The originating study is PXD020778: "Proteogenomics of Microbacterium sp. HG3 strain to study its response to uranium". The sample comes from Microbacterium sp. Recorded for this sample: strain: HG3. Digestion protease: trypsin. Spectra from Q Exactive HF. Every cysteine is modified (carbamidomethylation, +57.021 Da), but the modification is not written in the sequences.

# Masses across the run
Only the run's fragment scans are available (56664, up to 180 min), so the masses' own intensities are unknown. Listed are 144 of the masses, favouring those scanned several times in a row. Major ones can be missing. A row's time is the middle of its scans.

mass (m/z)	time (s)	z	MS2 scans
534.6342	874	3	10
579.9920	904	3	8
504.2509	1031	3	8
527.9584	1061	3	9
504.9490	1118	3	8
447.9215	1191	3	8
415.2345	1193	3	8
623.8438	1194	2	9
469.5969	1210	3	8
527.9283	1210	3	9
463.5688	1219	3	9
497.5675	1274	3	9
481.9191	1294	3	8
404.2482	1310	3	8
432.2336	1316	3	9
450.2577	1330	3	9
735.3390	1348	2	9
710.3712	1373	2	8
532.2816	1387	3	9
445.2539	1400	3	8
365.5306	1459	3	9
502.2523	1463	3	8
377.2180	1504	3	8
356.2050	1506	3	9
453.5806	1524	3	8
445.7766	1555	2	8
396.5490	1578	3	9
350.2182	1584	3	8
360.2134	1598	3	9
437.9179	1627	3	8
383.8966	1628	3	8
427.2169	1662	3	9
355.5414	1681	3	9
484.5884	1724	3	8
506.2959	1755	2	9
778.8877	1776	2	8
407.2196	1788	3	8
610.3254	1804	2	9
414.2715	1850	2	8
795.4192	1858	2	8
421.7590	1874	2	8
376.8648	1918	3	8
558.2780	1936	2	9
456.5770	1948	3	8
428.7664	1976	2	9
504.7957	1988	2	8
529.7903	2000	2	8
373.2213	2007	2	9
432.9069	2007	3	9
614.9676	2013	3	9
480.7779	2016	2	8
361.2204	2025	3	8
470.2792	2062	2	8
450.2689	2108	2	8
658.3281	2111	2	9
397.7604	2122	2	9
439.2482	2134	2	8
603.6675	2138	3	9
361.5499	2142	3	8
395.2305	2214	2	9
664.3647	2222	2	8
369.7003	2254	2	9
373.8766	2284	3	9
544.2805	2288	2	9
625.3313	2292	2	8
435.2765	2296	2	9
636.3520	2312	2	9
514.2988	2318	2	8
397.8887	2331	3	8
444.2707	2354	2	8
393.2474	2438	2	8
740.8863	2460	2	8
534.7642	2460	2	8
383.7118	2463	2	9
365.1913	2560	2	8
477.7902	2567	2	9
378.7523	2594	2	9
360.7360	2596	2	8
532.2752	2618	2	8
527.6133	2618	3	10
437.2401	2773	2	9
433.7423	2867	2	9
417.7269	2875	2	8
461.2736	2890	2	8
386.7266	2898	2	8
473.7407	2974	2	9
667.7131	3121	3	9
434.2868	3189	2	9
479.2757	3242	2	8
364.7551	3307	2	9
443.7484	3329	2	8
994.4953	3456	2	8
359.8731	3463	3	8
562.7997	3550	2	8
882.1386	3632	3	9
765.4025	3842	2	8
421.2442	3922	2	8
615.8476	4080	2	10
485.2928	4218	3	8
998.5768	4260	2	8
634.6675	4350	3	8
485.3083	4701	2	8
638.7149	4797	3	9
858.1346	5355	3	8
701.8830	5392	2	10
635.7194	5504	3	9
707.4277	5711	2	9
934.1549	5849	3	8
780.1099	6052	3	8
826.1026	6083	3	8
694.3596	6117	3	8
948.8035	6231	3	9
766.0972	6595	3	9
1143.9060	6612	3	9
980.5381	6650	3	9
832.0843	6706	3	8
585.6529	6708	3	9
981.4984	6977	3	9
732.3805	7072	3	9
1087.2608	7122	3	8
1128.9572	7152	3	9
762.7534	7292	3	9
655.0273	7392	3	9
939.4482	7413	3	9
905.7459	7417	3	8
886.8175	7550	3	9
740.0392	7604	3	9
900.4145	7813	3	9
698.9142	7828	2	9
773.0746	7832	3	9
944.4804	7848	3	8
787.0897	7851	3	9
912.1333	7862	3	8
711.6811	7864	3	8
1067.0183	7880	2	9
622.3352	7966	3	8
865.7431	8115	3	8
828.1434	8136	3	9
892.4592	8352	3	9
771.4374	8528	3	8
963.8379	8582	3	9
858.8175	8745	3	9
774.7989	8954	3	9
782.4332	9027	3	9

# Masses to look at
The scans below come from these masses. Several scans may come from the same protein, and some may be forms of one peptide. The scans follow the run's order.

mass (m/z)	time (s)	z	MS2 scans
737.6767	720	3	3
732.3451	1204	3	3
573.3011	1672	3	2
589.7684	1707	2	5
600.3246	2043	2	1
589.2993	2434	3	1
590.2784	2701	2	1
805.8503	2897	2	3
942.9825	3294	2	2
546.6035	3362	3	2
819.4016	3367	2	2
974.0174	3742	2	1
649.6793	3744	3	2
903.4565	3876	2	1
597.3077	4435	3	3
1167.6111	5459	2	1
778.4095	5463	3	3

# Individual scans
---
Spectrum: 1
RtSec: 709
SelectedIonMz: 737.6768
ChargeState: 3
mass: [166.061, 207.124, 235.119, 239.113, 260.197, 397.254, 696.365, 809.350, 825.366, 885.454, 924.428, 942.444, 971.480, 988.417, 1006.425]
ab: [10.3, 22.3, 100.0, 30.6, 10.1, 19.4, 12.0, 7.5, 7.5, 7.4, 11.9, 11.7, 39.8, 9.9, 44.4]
Interpreted peaks: 260.197 y(2) | 397.254 y(3) | 696.365 y(6) | 971.480 y(9) | 239.113 b(2) | 1006.425 b(9) | 988.417 b(9)-18 | 207.124 int. PH-28 | 235.119 int. PH
Peptide matches:
1. HTM(+15.99)AYLTGDPHSSTPSDHIK | strong

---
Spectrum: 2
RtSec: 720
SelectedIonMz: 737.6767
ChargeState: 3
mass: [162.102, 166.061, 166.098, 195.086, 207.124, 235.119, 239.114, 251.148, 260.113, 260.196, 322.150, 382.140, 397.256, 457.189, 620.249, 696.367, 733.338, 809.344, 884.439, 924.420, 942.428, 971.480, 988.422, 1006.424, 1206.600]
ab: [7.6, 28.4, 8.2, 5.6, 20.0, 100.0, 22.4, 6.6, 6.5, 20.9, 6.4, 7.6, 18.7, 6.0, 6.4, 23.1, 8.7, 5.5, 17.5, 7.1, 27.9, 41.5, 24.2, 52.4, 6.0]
The same precursor as scan 1 and at about the same time. Recurring here: scan 1's b(2), b(9), y(2), y(3), y(6) and y(9).
Interpreted peaks: 260.196 y(2) | 397.256 y(3) | 696.367 y(6) | 884.439 y(8) | 971.480 y(9) | 239.114 b(2) | 457.189 b(4) | 620.249 b(5) | 733.338 b(6) | 1006.424 b(9) | 322.150 b(3)-64 | 942.428 b(9)-64 | 988.422 b(9)-18 | 207.124 int. PH-28 | 235.119 int. PH | 251.148 int. HI | 382.140 int. M(+15.99)AY
Peptide matches:
1. HTM(+15.99)AYLTGDPHSSTPSDHIK | very strong

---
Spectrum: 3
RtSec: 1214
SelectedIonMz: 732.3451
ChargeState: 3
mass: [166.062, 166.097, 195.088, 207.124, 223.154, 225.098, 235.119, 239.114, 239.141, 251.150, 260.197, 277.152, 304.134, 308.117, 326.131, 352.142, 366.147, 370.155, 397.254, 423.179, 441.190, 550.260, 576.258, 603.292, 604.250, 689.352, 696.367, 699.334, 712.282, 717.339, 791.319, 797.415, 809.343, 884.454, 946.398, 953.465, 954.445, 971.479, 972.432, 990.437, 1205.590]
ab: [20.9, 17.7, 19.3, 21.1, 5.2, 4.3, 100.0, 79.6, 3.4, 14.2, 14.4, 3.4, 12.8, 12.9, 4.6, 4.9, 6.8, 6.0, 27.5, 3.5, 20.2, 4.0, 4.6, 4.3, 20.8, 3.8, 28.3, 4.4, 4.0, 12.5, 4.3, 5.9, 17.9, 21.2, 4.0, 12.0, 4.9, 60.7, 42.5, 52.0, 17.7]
Relative to scan 2, the neutral mass is about 15.99 Da lighter. Recurring here: that scan's b(2), y(2), y(3), y(6), y(8) and y(9). Moved by the same mass: scan 2's b(4) to 441.190, b(5) to 604.250, b(6) to 717.339, b(9) to 990.437.
Interpreted peaks: 260.197 y(2) | 397.254 y(3) | 696.367 y(6) | 797.415 y(7) | 884.454 y(8) | 971.479 y(9) | 1205.590 y(11) | 603.292 y(11)^2+ | 239.114 b(2) | 370.155 b(3) | 441.190 b(4) | 604.250 b(5) | 717.339 b(6) | 990.437 b(9) | 953.465 y(9)-18 | 954.445 y(9)-17 | 352.142 b(3)-18 | 423.179 b(4)-18 | 699.334 b(6)-18 | 972.432 b(9)-18 | 576.258 a(5) | 207.124 int. PH-28 | 223.154 int. HI-28 | 225.098 int. HS | 235.119 int. PH | 251.150 int. HI | 277.152 int. YL | 304.134 int. TMA | 366.147 int. MAY | 550.260 int. PSDHI
Peptide matches:
1. HTMAYLTGDPHSSTPSDHIK | very strong

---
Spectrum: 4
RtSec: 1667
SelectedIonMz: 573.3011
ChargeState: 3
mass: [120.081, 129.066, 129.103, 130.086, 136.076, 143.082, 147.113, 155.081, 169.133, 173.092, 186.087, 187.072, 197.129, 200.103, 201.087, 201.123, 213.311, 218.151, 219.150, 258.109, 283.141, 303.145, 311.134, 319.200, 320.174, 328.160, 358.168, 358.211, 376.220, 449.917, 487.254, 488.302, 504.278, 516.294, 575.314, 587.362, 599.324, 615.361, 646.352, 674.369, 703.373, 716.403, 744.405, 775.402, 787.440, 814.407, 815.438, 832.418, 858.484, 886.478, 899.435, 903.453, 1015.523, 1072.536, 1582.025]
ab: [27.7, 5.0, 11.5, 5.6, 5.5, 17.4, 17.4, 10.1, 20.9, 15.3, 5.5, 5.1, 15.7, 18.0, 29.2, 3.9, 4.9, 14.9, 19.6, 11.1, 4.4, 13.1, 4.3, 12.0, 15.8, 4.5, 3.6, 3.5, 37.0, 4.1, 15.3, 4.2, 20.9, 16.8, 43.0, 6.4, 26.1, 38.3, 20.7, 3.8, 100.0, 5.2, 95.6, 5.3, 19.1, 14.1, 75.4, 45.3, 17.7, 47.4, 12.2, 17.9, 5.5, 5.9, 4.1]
Interpreted peaks: 147.113 y(1) | 218.151 y(2) | 319.200 y(3) | 376.220 y(4) | 504.278 y(5) | 575.314 y(6) | 646.352 y(7) | 703.373 y(8) | 832.418 y(9) | 903.453 y(10) | 320.174 b(2) | 516.294 b(4) | 615.361 b(5) | 744.405 b(6) | 815.438 b(7) | 886.478 b(8) | 1015.523 b(9) | 1072.536 b(10) | 129.103 y(1)-18 | 130.086 y(1)-17 | 201.123 y(2)-17 | 358.211 y(4)-18 | 487.254 y(5)-17 | 814.407 y(9)-18 | 303.145 b(2)-17 | 488.302 a(4) | 858.484 a(8) | 129.066 int. GA | 143.082 int. AA | 155.081 int. TA-18 | 169.133 int. PV-28 | 173.092 int. TA | 186.087 int. QG | 187.072 int. EG | 197.129 int. PV | 200.103 int. AQ | 201.087 int. EA | 258.109 int. AEG | 328.160 int. GAAQ | 136.076 Imm-Y
Peptide matches:
1. YRPVVEAAEGAAQGTAK | very strong

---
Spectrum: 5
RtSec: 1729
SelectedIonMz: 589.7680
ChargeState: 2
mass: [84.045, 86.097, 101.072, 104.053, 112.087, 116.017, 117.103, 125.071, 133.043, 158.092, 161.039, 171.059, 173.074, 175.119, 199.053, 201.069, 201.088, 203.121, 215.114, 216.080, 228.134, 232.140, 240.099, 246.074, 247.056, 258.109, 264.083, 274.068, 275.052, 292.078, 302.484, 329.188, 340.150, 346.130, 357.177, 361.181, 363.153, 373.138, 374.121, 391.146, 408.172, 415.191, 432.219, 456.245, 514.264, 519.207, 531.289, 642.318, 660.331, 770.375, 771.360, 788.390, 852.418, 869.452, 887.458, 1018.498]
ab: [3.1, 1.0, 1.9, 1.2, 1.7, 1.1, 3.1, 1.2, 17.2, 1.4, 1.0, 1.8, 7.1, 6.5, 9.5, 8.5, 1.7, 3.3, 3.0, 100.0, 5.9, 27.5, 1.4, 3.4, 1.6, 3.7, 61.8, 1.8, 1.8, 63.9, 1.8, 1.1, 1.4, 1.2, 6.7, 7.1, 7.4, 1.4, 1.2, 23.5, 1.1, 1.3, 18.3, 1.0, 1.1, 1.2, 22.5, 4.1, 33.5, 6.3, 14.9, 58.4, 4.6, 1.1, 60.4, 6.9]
Interpreted peaks: 175.119 y(1) | 232.140 y(2) | 361.181 y(3) | 432.219 y(4) | 531.289 y(5) | 660.331 y(6) | 788.390 y(7) | 887.458 y(8) | 1018.498 y(9) | 292.078 b(2) | 391.146 b(3) | 519.207 b(4) | 158.092 y(1)-17 | 215.114 y(2)-17 | 415.191 y(4)-17 | 514.264 y(5)-17 | 642.318 y(6)-18 | 770.375 y(7)-18 | 771.360 y(7)-17 | 869.452 y(8)-18 | 274.068 b(2)-18 | 373.138 b(3)-18 | 133.043 a(1) | 264.083 a(2) | 363.153 a(3) | 201.088 int. AE | 228.134 int. VQ | 240.099 int. QE-18 | 258.109 int. QE | 357.177 int. VQE | 456.245 int. VQEV | 84.045 Imm-E-18 | 101.072 Imm-Q | 104.053 Imm-M | 112.087 Imm-R-17
Peptide matches:
1. CMVQEVAEGR | very strong

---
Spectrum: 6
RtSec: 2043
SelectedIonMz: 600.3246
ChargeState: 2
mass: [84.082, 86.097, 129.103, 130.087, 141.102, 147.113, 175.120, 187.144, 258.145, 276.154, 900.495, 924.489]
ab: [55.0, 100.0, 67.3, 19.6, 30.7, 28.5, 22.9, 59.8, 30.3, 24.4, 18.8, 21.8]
Interpreted peaks: 147.113 y(1) | 276.154 y(2) | 900.495 y(7) | 924.489 b(7) | 129.103 y(1)-18 | 130.087 y(1)-17 | 258.145 y(2)-18 | 84.082 Imm-K-17 | 86.097 Imm-L/I
Peptide matches:
1. LWERLPEEK | strong

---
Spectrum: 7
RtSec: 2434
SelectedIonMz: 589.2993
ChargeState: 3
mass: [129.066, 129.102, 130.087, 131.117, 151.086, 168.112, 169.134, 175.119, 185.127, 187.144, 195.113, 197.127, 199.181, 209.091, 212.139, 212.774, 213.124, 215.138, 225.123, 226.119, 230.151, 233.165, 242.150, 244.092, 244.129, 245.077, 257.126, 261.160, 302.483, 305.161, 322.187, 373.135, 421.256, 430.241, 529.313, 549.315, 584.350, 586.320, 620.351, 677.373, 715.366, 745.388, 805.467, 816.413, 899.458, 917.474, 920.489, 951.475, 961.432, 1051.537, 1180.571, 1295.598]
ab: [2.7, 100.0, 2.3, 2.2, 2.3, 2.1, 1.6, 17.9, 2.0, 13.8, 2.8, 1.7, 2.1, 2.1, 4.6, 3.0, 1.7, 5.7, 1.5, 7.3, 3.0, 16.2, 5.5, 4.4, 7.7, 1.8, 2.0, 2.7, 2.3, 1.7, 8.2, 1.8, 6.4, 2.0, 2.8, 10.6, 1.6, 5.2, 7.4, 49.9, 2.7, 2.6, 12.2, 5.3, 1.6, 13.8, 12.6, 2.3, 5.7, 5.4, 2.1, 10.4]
Interpreted peaks: 175.119 y(1) | 322.187 y(2) | 421.256 y(3) | 549.315 y(4) | 620.351 y(5) | 677.373 y(6) | 805.467 y(7) | 920.489 y(8) | 1051.537 y(9) | 1180.571 y(10) | 1295.598 y(11) | 230.151 b(2) | 586.320 b(5) | 715.366 b(6) | 961.432 b(8) | 305.161 y(2)-17 | 212.139 b(2)-18 | 213.124 b(2)-17 | 129.066 int. GA | 187.144 int. TL-28 | 197.127 int. TL-18 | 215.138 int. TL | 242.150 int. LQ | 244.092 int. QD | 244.129 int. DK | 245.077 int. DE | 257.126 int. GAQ | 373.135 int. QDE
Peptide matches:
1. KTLQDEMDKGAQVFR | very strong
Likely interfering peptide: FITATDVSAPR (2+, m/z 589.32): 261.160 b(2) | 430.241 y(4) | 529.313 y(5) | 745.388 y(7) | 917.474 y(9)

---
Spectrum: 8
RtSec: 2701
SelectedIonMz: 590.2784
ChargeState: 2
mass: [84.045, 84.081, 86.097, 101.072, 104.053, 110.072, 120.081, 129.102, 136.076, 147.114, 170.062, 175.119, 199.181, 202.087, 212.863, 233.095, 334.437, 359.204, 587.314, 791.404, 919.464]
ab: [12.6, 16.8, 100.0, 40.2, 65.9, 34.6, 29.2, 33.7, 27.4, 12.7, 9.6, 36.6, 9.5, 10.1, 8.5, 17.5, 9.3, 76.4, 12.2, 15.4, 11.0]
Interpreted peaks: 175.119 y(1) | 359.204 y(3) | 587.314 y(5) | 791.404 y(7) | 919.464 y(8) | 233.095 a(2) | 84.045 Imm-E-18 | 86.097 Imm-L/I | 101.072 Imm-Q | 104.053 Imm-M | 120.081 Imm-F
Peptide matches:
1. MEQGFLDPSR | very strong

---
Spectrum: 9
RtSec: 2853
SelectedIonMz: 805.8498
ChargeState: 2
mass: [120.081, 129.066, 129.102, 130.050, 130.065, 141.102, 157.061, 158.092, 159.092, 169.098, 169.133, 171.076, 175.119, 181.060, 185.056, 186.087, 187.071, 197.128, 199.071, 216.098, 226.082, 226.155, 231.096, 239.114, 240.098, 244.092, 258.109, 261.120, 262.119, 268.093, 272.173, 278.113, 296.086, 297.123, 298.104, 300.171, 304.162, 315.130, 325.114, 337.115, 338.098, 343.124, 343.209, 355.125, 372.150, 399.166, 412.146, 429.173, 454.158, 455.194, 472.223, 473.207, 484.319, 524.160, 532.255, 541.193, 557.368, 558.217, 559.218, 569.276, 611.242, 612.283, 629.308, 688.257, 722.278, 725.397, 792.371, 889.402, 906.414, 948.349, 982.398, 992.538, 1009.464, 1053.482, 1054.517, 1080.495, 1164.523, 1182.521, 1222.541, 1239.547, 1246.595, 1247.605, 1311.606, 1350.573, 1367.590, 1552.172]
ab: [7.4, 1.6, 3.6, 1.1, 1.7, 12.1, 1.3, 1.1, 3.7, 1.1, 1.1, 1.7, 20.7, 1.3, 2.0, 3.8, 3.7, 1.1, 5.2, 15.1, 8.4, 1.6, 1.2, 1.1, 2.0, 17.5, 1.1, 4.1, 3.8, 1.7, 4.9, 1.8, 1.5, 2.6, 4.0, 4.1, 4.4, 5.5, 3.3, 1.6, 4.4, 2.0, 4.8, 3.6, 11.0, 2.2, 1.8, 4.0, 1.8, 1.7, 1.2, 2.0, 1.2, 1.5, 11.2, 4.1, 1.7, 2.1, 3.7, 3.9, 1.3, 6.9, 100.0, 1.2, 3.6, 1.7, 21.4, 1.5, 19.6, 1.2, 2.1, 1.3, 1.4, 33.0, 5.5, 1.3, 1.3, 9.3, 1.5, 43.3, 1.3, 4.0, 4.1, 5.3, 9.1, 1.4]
Interpreted peaks: 175.119 y(1) | 304.162 y(2) | 532.255 y(4) | 629.308 y(5) | 792.371 y(6) | 906.414 y(7) | 1053.482 y(8) | 1182.521 y(9) | 1239.547 y(10) | 244.092 b(2) | 372.150 b(3) | 429.173 b(4) | 558.217 b(5) | 982.398 b(8) | 158.092 y(1)-17 | 612.283 y(5)-17 | 1164.523 y(9)-18 | 1350.573 y(11)-17 | 226.082 b(2)-18 | 355.125 b(3)-17 | 412.146 b(4)-17 | 541.193 b(5)-17 | 688.257 b(6)-17 | 216.098 a(2) | 186.087 int. QG | 187.071 int. GE | 240.098 int. EQ-18 | 258.109 int. EQ | 262.119 int. FN | 278.113 int. NY | 315.130 int. EQG | 455.194 int. PPME | 120.081 Imm-F
Peptide matches:
1. NEQGEFNYPPMER | very strong

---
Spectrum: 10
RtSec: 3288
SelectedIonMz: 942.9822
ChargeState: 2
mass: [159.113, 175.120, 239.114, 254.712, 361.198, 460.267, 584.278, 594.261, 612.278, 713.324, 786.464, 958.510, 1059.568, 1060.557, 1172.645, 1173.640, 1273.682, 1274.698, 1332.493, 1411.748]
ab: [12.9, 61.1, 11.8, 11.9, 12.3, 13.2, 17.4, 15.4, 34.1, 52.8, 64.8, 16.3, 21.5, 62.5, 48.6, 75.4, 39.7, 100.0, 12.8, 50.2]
Interpreted peaks: 175.120 y(1) | 361.198 y(2) | 460.267 y(3) | 786.464 y(7) | 958.510 y(9) | 1059.568 y(10) | 1172.645 y(11) | 1273.682 y(12) | 612.278 b(6) | 713.324 b(7) | 594.261 b(6)-18 | 584.278 a(6) | 239.114 int. HT
Peptide matches:
1. TTSNAHTLTGDGVGIVWR | strong

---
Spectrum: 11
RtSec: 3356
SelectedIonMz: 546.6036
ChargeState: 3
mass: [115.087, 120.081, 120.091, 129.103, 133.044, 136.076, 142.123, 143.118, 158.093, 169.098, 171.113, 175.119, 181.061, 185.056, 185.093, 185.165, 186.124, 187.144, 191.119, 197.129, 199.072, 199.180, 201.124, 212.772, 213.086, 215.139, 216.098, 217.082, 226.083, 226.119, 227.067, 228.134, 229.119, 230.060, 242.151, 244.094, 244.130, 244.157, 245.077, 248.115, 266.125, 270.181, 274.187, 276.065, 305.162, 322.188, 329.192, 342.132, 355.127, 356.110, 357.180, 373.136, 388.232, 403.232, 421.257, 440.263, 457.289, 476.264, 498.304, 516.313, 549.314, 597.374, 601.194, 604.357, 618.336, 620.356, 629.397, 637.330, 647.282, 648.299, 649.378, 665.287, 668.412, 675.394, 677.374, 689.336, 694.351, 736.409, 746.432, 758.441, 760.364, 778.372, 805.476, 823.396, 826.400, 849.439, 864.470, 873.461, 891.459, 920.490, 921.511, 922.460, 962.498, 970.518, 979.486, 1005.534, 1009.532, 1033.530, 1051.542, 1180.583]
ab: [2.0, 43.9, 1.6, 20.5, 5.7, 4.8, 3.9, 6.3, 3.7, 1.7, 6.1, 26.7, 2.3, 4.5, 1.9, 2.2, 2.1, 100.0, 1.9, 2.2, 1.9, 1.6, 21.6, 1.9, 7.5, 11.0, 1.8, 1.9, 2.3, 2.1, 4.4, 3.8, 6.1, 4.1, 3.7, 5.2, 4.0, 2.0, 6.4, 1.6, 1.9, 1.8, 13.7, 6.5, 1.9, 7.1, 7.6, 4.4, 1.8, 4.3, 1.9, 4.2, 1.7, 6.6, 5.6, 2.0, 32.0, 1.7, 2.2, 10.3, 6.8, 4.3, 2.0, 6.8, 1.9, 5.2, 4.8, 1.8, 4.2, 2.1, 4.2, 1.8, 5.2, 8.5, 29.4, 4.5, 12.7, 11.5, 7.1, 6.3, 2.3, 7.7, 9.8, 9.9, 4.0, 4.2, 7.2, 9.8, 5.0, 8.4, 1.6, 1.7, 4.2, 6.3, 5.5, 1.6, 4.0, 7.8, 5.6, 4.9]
Against scan 7, the neutral mass is about 128.09 Da lighter. The peaks in common include that scan's y(3), y(4), y(5), y(6), y(7), y(8), y(9) and y(10).
Interpreted peaks: 175.119 y(1) | 322.188 y(2) | 421.257 y(3) | 549.314 y(4) | 620.356 y(5) | 677.374 y(6) | 805.476 y(7) | 403.232 y(7)^2+ | 920.490 y(8) | 1051.542 y(9) | 1180.583 y(10) | 648.299 y(11)^2+ | 215.139 b(2) | 158.093 y(1)-17 | 305.162 y(2)-17 | 1033.530 y(9)-18 | 760.364 y(13)-17^2+ | 197.129 b(2)-18 | 187.144 a(2) | 186.124 int. KG | 216.098 int. QD-28 | 217.082 int. DE-28 | 227.067 int. DE-18 | 228.134 int. QV | 242.151 int. LQ | 244.094 int. QD | 244.130 int. DK | 245.077 int. DE | 355.127 int. QDE-18 | 357.180 int. LQD | 373.136 int. QDE | 120.081 Imm-F
Peptide matches:
1. TLQDEMDKGAQVFR | very strong

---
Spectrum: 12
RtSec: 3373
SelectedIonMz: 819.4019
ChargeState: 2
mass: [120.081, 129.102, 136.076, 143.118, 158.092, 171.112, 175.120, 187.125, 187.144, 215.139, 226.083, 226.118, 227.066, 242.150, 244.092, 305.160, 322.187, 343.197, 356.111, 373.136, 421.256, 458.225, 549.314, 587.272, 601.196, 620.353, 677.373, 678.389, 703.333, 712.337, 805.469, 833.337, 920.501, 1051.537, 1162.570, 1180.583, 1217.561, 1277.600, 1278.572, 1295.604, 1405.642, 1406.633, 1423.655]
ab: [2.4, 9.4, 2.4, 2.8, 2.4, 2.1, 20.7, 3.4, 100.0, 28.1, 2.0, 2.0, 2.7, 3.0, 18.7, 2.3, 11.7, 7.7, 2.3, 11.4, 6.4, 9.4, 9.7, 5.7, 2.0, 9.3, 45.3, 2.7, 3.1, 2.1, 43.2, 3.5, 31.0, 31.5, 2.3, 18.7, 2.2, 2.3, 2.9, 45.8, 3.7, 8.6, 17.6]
Same neutral mass as scan 11, in a different charge state and at about the same time. Shared peaks include scan 11's y(3), y(4), y(5), y(6), y(7), y(8), y(9) and y(10).
Interpreted peaks: 175.120 y(1) | 322.187 y(2) | 421.256 y(3) | 549.314 y(4) | 620.353 y(5) | 677.373 y(6) | 805.469 y(7) | 920.501 y(8) | 1051.537 y(9) | 1180.583 y(10) | 1295.604 y(11) | 1423.655 y(12) | 712.337 y(12)^2+ | 215.139 b(2) | 343.197 b(3) | 458.225 b(4) | 587.272 b(5) | 833.337 b(7) | 1217.561 b(11) | 158.092 y(1)-17 | 305.160 y(2)-17 | 1162.570 y(10)-18 | 1277.600 y(11)-18 | 1278.572 y(11)-17 | 1405.642 y(12)-18 | 1406.633 y(12)-17 | 703.333 y(12)-18^2+ | 187.144 a(2) | 242.150 int. LQ | 244.092 int. QD | 373.136 int. QDE | 120.081 Imm-F
Peptide matches:
1. TLQDEMDKGAQVFR | very strong

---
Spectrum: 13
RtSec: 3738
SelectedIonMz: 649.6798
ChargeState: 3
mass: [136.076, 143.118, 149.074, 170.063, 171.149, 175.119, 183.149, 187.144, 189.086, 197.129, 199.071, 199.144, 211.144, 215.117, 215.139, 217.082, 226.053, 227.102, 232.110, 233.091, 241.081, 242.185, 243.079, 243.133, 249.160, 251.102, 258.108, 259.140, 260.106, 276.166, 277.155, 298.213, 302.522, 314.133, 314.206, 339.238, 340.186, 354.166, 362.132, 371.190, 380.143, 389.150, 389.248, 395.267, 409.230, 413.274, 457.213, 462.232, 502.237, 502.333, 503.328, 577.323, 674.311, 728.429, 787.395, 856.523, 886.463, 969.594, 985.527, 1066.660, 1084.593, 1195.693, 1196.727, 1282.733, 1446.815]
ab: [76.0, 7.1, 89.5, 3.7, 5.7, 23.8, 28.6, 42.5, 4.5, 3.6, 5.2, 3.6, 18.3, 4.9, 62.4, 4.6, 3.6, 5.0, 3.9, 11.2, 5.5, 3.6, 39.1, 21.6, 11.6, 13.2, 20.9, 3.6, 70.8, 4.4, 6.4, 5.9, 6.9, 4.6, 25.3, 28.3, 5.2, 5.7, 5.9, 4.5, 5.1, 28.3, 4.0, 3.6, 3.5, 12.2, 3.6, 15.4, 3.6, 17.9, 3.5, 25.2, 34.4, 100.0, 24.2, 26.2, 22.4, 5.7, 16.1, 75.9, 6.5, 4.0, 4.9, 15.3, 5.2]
Interpreted peaks: 175.119 y(1) | 276.166 y(2) | 389.248 y(3) | 502.333 y(4) | 728.429 y(6) | 856.523 y(7) | 1066.660 y(9) | 1195.693 y(10) | 1282.733 y(11) | 260.106 b(2) | 389.150 b(3) | 259.140 y(2)-17 | 243.079 b(2)-17 | 232.110 a(2) | 183.149 int. PI-28 | 189.086 int. SE-28 | 199.071 int. SE-18 | 211.144 int. PI | 217.082 int. SE | 227.102 int. EP | 233.091 int. YS-18 | 242.185 int. IK | 243.133 int. EL | 249.160 int. LY-28 | 251.102 int. YS | 258.108 int. QE | 277.155 int. LY | 314.133 int. SEP | 339.238 int. PIK | 340.186 int. EPI | 362.132 int. YSE-18 | 371.190 int. QEL | 380.143 int. YSE | 136.076 Imm-Y
Peptide matches:
1. MQELYSEPIKPELITR | very strong
Likely interfering peptide: TIVVVIPDTGER (2+, m/z 649.87): 215.139 b(2) | 314.206 b(3) | 413.274 b(4) | 462.232 y(4) | 674.311 y(6) | 787.395 y(7) | 886.463 y(8) | 985.527 y(9) | 1084.593 y(10)

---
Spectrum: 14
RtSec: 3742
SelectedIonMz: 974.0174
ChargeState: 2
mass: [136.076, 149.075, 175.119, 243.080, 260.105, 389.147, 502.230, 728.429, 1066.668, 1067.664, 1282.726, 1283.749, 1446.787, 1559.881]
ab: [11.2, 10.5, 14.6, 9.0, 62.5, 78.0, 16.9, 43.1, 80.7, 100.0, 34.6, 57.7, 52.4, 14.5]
Same neutral mass as scan 13, at another charge and at about the same time. Shared peaks include that scan's b(2), b(3), y(1), y(6), y(9) and y(11).
Interpreted peaks: 175.119 y(1) | 728.429 y(6) | 1066.668 y(9) | 1282.726 y(11) | 260.105 b(2) | 389.147 b(3) | 502.230 b(4) | 243.080 b(2)-17 | 136.076 Imm-Y | 1067.664 y(9) 13C
Peptide matches:
1. MQELYSEPIKPELITR | strong

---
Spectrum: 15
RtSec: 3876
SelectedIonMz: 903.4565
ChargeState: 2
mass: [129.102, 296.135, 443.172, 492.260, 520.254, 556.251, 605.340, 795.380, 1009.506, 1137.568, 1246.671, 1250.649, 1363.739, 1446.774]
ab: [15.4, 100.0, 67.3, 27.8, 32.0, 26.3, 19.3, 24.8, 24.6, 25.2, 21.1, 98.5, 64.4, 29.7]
Interpreted peaks: 520.254 y(4) | 795.380 y(6) | 1009.506 y(8) | 1137.568 y(9) | 1250.649 y(10) | 1363.739 y(11) | 296.135 b(3) | 443.172 b(4) | 556.251 b(5) | 129.102 y(1)-18 | 1446.774 y(12)-64 | 605.340 b(6)-64
Peptide matches:
1. TGHM(+15.99)ILQTLFQNCVK | very strong

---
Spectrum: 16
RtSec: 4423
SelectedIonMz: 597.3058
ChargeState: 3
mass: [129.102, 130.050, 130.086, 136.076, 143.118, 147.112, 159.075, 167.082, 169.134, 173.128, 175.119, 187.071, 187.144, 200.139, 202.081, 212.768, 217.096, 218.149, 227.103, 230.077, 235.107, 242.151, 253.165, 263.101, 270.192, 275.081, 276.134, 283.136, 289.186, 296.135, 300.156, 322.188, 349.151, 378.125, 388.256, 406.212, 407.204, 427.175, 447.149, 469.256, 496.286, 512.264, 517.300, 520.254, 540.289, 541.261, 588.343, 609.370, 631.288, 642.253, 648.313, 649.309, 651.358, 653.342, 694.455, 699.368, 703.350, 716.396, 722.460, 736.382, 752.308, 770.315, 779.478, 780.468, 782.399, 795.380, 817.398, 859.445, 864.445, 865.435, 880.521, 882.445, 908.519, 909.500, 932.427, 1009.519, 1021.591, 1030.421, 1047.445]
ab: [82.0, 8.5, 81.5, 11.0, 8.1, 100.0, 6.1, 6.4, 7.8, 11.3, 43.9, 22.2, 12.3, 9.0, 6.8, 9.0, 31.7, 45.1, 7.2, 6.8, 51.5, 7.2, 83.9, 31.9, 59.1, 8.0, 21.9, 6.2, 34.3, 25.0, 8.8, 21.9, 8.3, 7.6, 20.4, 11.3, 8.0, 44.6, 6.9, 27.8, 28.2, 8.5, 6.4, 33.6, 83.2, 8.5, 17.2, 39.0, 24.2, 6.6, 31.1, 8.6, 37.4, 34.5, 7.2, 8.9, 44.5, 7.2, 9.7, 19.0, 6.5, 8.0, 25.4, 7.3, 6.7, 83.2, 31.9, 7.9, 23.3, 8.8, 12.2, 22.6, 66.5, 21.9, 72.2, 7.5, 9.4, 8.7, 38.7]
Against scan 15, this peptide measures about 16.00 Da lighter. Shared peaks include that scan's b(3), y(4), y(6) and y(8). Shifted by that mass: scan 15's b(4) to 427.175.
Interpreted peaks: 147.112 y(1) | 406.212 y(3) | 520.254 y(4) | 648.313 y(5) | 795.380 y(6) | 1009.519 y(8) | 159.075 b(2) | 296.135 b(3) | 427.175 b(4) | 653.342 b(6) | 882.445 b(8) | 129.102 y(1)-18 | 130.086 y(1)-17 | 631.288 y(5)-17 | 864.445 b(8)-18
Peptide matches:
1. TGHMILQTLFQNCVK | very strong

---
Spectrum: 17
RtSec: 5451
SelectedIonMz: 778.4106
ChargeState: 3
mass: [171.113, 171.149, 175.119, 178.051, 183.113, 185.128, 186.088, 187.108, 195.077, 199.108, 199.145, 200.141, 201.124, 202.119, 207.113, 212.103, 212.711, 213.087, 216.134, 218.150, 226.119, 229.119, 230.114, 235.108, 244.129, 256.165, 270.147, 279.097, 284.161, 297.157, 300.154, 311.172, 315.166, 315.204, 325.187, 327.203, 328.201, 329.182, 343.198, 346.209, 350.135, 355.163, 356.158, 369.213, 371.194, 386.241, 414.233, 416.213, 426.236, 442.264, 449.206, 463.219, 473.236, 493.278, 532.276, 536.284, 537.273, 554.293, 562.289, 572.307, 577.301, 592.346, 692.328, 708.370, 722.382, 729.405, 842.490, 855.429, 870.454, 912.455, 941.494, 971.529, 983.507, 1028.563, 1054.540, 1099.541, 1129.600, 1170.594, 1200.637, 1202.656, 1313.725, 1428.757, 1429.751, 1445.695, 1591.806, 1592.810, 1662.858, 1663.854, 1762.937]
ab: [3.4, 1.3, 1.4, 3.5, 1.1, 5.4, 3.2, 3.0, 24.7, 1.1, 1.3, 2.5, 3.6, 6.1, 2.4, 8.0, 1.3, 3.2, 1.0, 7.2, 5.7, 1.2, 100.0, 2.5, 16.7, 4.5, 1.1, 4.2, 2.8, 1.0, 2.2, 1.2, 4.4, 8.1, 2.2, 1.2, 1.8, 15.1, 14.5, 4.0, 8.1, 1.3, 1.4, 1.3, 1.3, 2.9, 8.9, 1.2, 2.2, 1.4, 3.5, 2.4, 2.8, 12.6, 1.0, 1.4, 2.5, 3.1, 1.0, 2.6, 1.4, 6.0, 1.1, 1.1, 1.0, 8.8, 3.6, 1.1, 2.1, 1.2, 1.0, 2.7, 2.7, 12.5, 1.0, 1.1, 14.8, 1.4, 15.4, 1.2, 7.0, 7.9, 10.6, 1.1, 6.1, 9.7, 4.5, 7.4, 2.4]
Interpreted peaks: 218.150 y(2) | 346.209 y(3) | 493.278 y(4) | 592.346 y(5) | 729.405 y(6) | 842.490 y(7) | 971.529 y(8) | 1028.563 y(9) | 1129.600 y(10) | 1200.637 y(11) | 1313.725 y(12) | 1428.757 y(13) | 1591.806 y(14) | 1662.858 y(15) | 230.114 b(2) | 329.182 b(3) | 416.213 b(4) | 473.236 b(5) | 572.307 b(6) | 200.141 y(2)-18 | 201.124 y(2)-17 | 212.103 b(2)-18 | 213.087 b(2)-17 | 311.172 b(3)-18 | 554.293 b(6)-18 | 912.455 b(18)-17^2+ | 202.119 a(2) | 171.113 int. VA | 171.149 int. VV-28 | 185.128 int. LA | 187.108 int. VS | 199.145 int. VV | 207.113 int. AY-28 | 226.119 int. VSG-18 | 229.119 int. DL | 235.108 int. AY | 244.129 int. VSG | 256.165 int. GVV | 279.097 int. YD | 297.157 int. QVS-18 | 300.154 int. DLA | 315.166 int. QVS | 327.203 int. GVVA | 343.198 int. VSGV | 350.135 int. AYD | 449.206 int. VAYD | 463.219 int. AYDL | 1429.751 y(13) 13C | 1592.810 y(14) 13C | 1663.854 y(15) 13C
Peptide matches:
1. TQVSGVVAYDLATGELHVFQAK | very strong

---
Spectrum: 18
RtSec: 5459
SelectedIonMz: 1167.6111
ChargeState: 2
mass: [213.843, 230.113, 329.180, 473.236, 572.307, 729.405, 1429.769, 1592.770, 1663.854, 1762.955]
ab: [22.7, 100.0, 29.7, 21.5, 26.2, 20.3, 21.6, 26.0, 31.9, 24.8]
Interpreted peaks: 729.405 y(6) | 230.113 b(2) | 329.180 b(3) | 473.236 b(5) | 572.307 b(6)
Peptide matches:
1. TQVSGVVAYDLATGELHVFQAK picked at isotope +1 | weak

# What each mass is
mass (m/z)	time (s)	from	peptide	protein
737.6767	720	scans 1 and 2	HTM(+15.99)AYLTGDPHSSTPSDHIK	sdhA
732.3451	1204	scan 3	HTMAYLTGDPHSSTPSDHIK	sdhA
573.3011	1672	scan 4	YRPVVEAAEGAAQGTAK	-
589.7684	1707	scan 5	CMVQEVAEGR	a variant or close relative of sdhA
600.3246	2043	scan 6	LWERLPEEK	FHA domain-containing protein (A0A4Y4B4H0)
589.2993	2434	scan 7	KTLQDEMDKGAQVFR	sdhA
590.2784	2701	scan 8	MEQGFLDPSR	-
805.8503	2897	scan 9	NEQGEFNYPPMER	sdhA
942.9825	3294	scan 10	TTSNAHTLTGDGVGIVWR	sdhA
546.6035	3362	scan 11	TLQDEMDKGAQVFR	sdhA
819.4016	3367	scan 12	TLQDEMDKGAQVFR	sdhA
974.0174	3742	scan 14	MQELYSEPIKPELITR	-
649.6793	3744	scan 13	MQELYSEPIKPELITR	-
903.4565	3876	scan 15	TGHM(+15.99)ILQTLFQNCVK	sdhA
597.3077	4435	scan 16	TGHMILQTLFQNCVK	sdhA
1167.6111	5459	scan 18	TQVSGVVAYDLATGELHVFQAK picked at isotope +1 (uncertain)	sdhA, if the peptide is right
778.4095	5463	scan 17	TQVSGVVAYDLATGELHVFQAK	sdhA

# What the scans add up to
- Scans 1, 2, 3, 5, 7, 9, 10, 11, 12, 15, 16 and 17: 8 peptides of Succinate dehydrogenase flavoprotein subunit (sdhA, A0A4Y4B7Z2, Microbacterium maritypicum) or of its close relatives. Scan 18 may belong here too.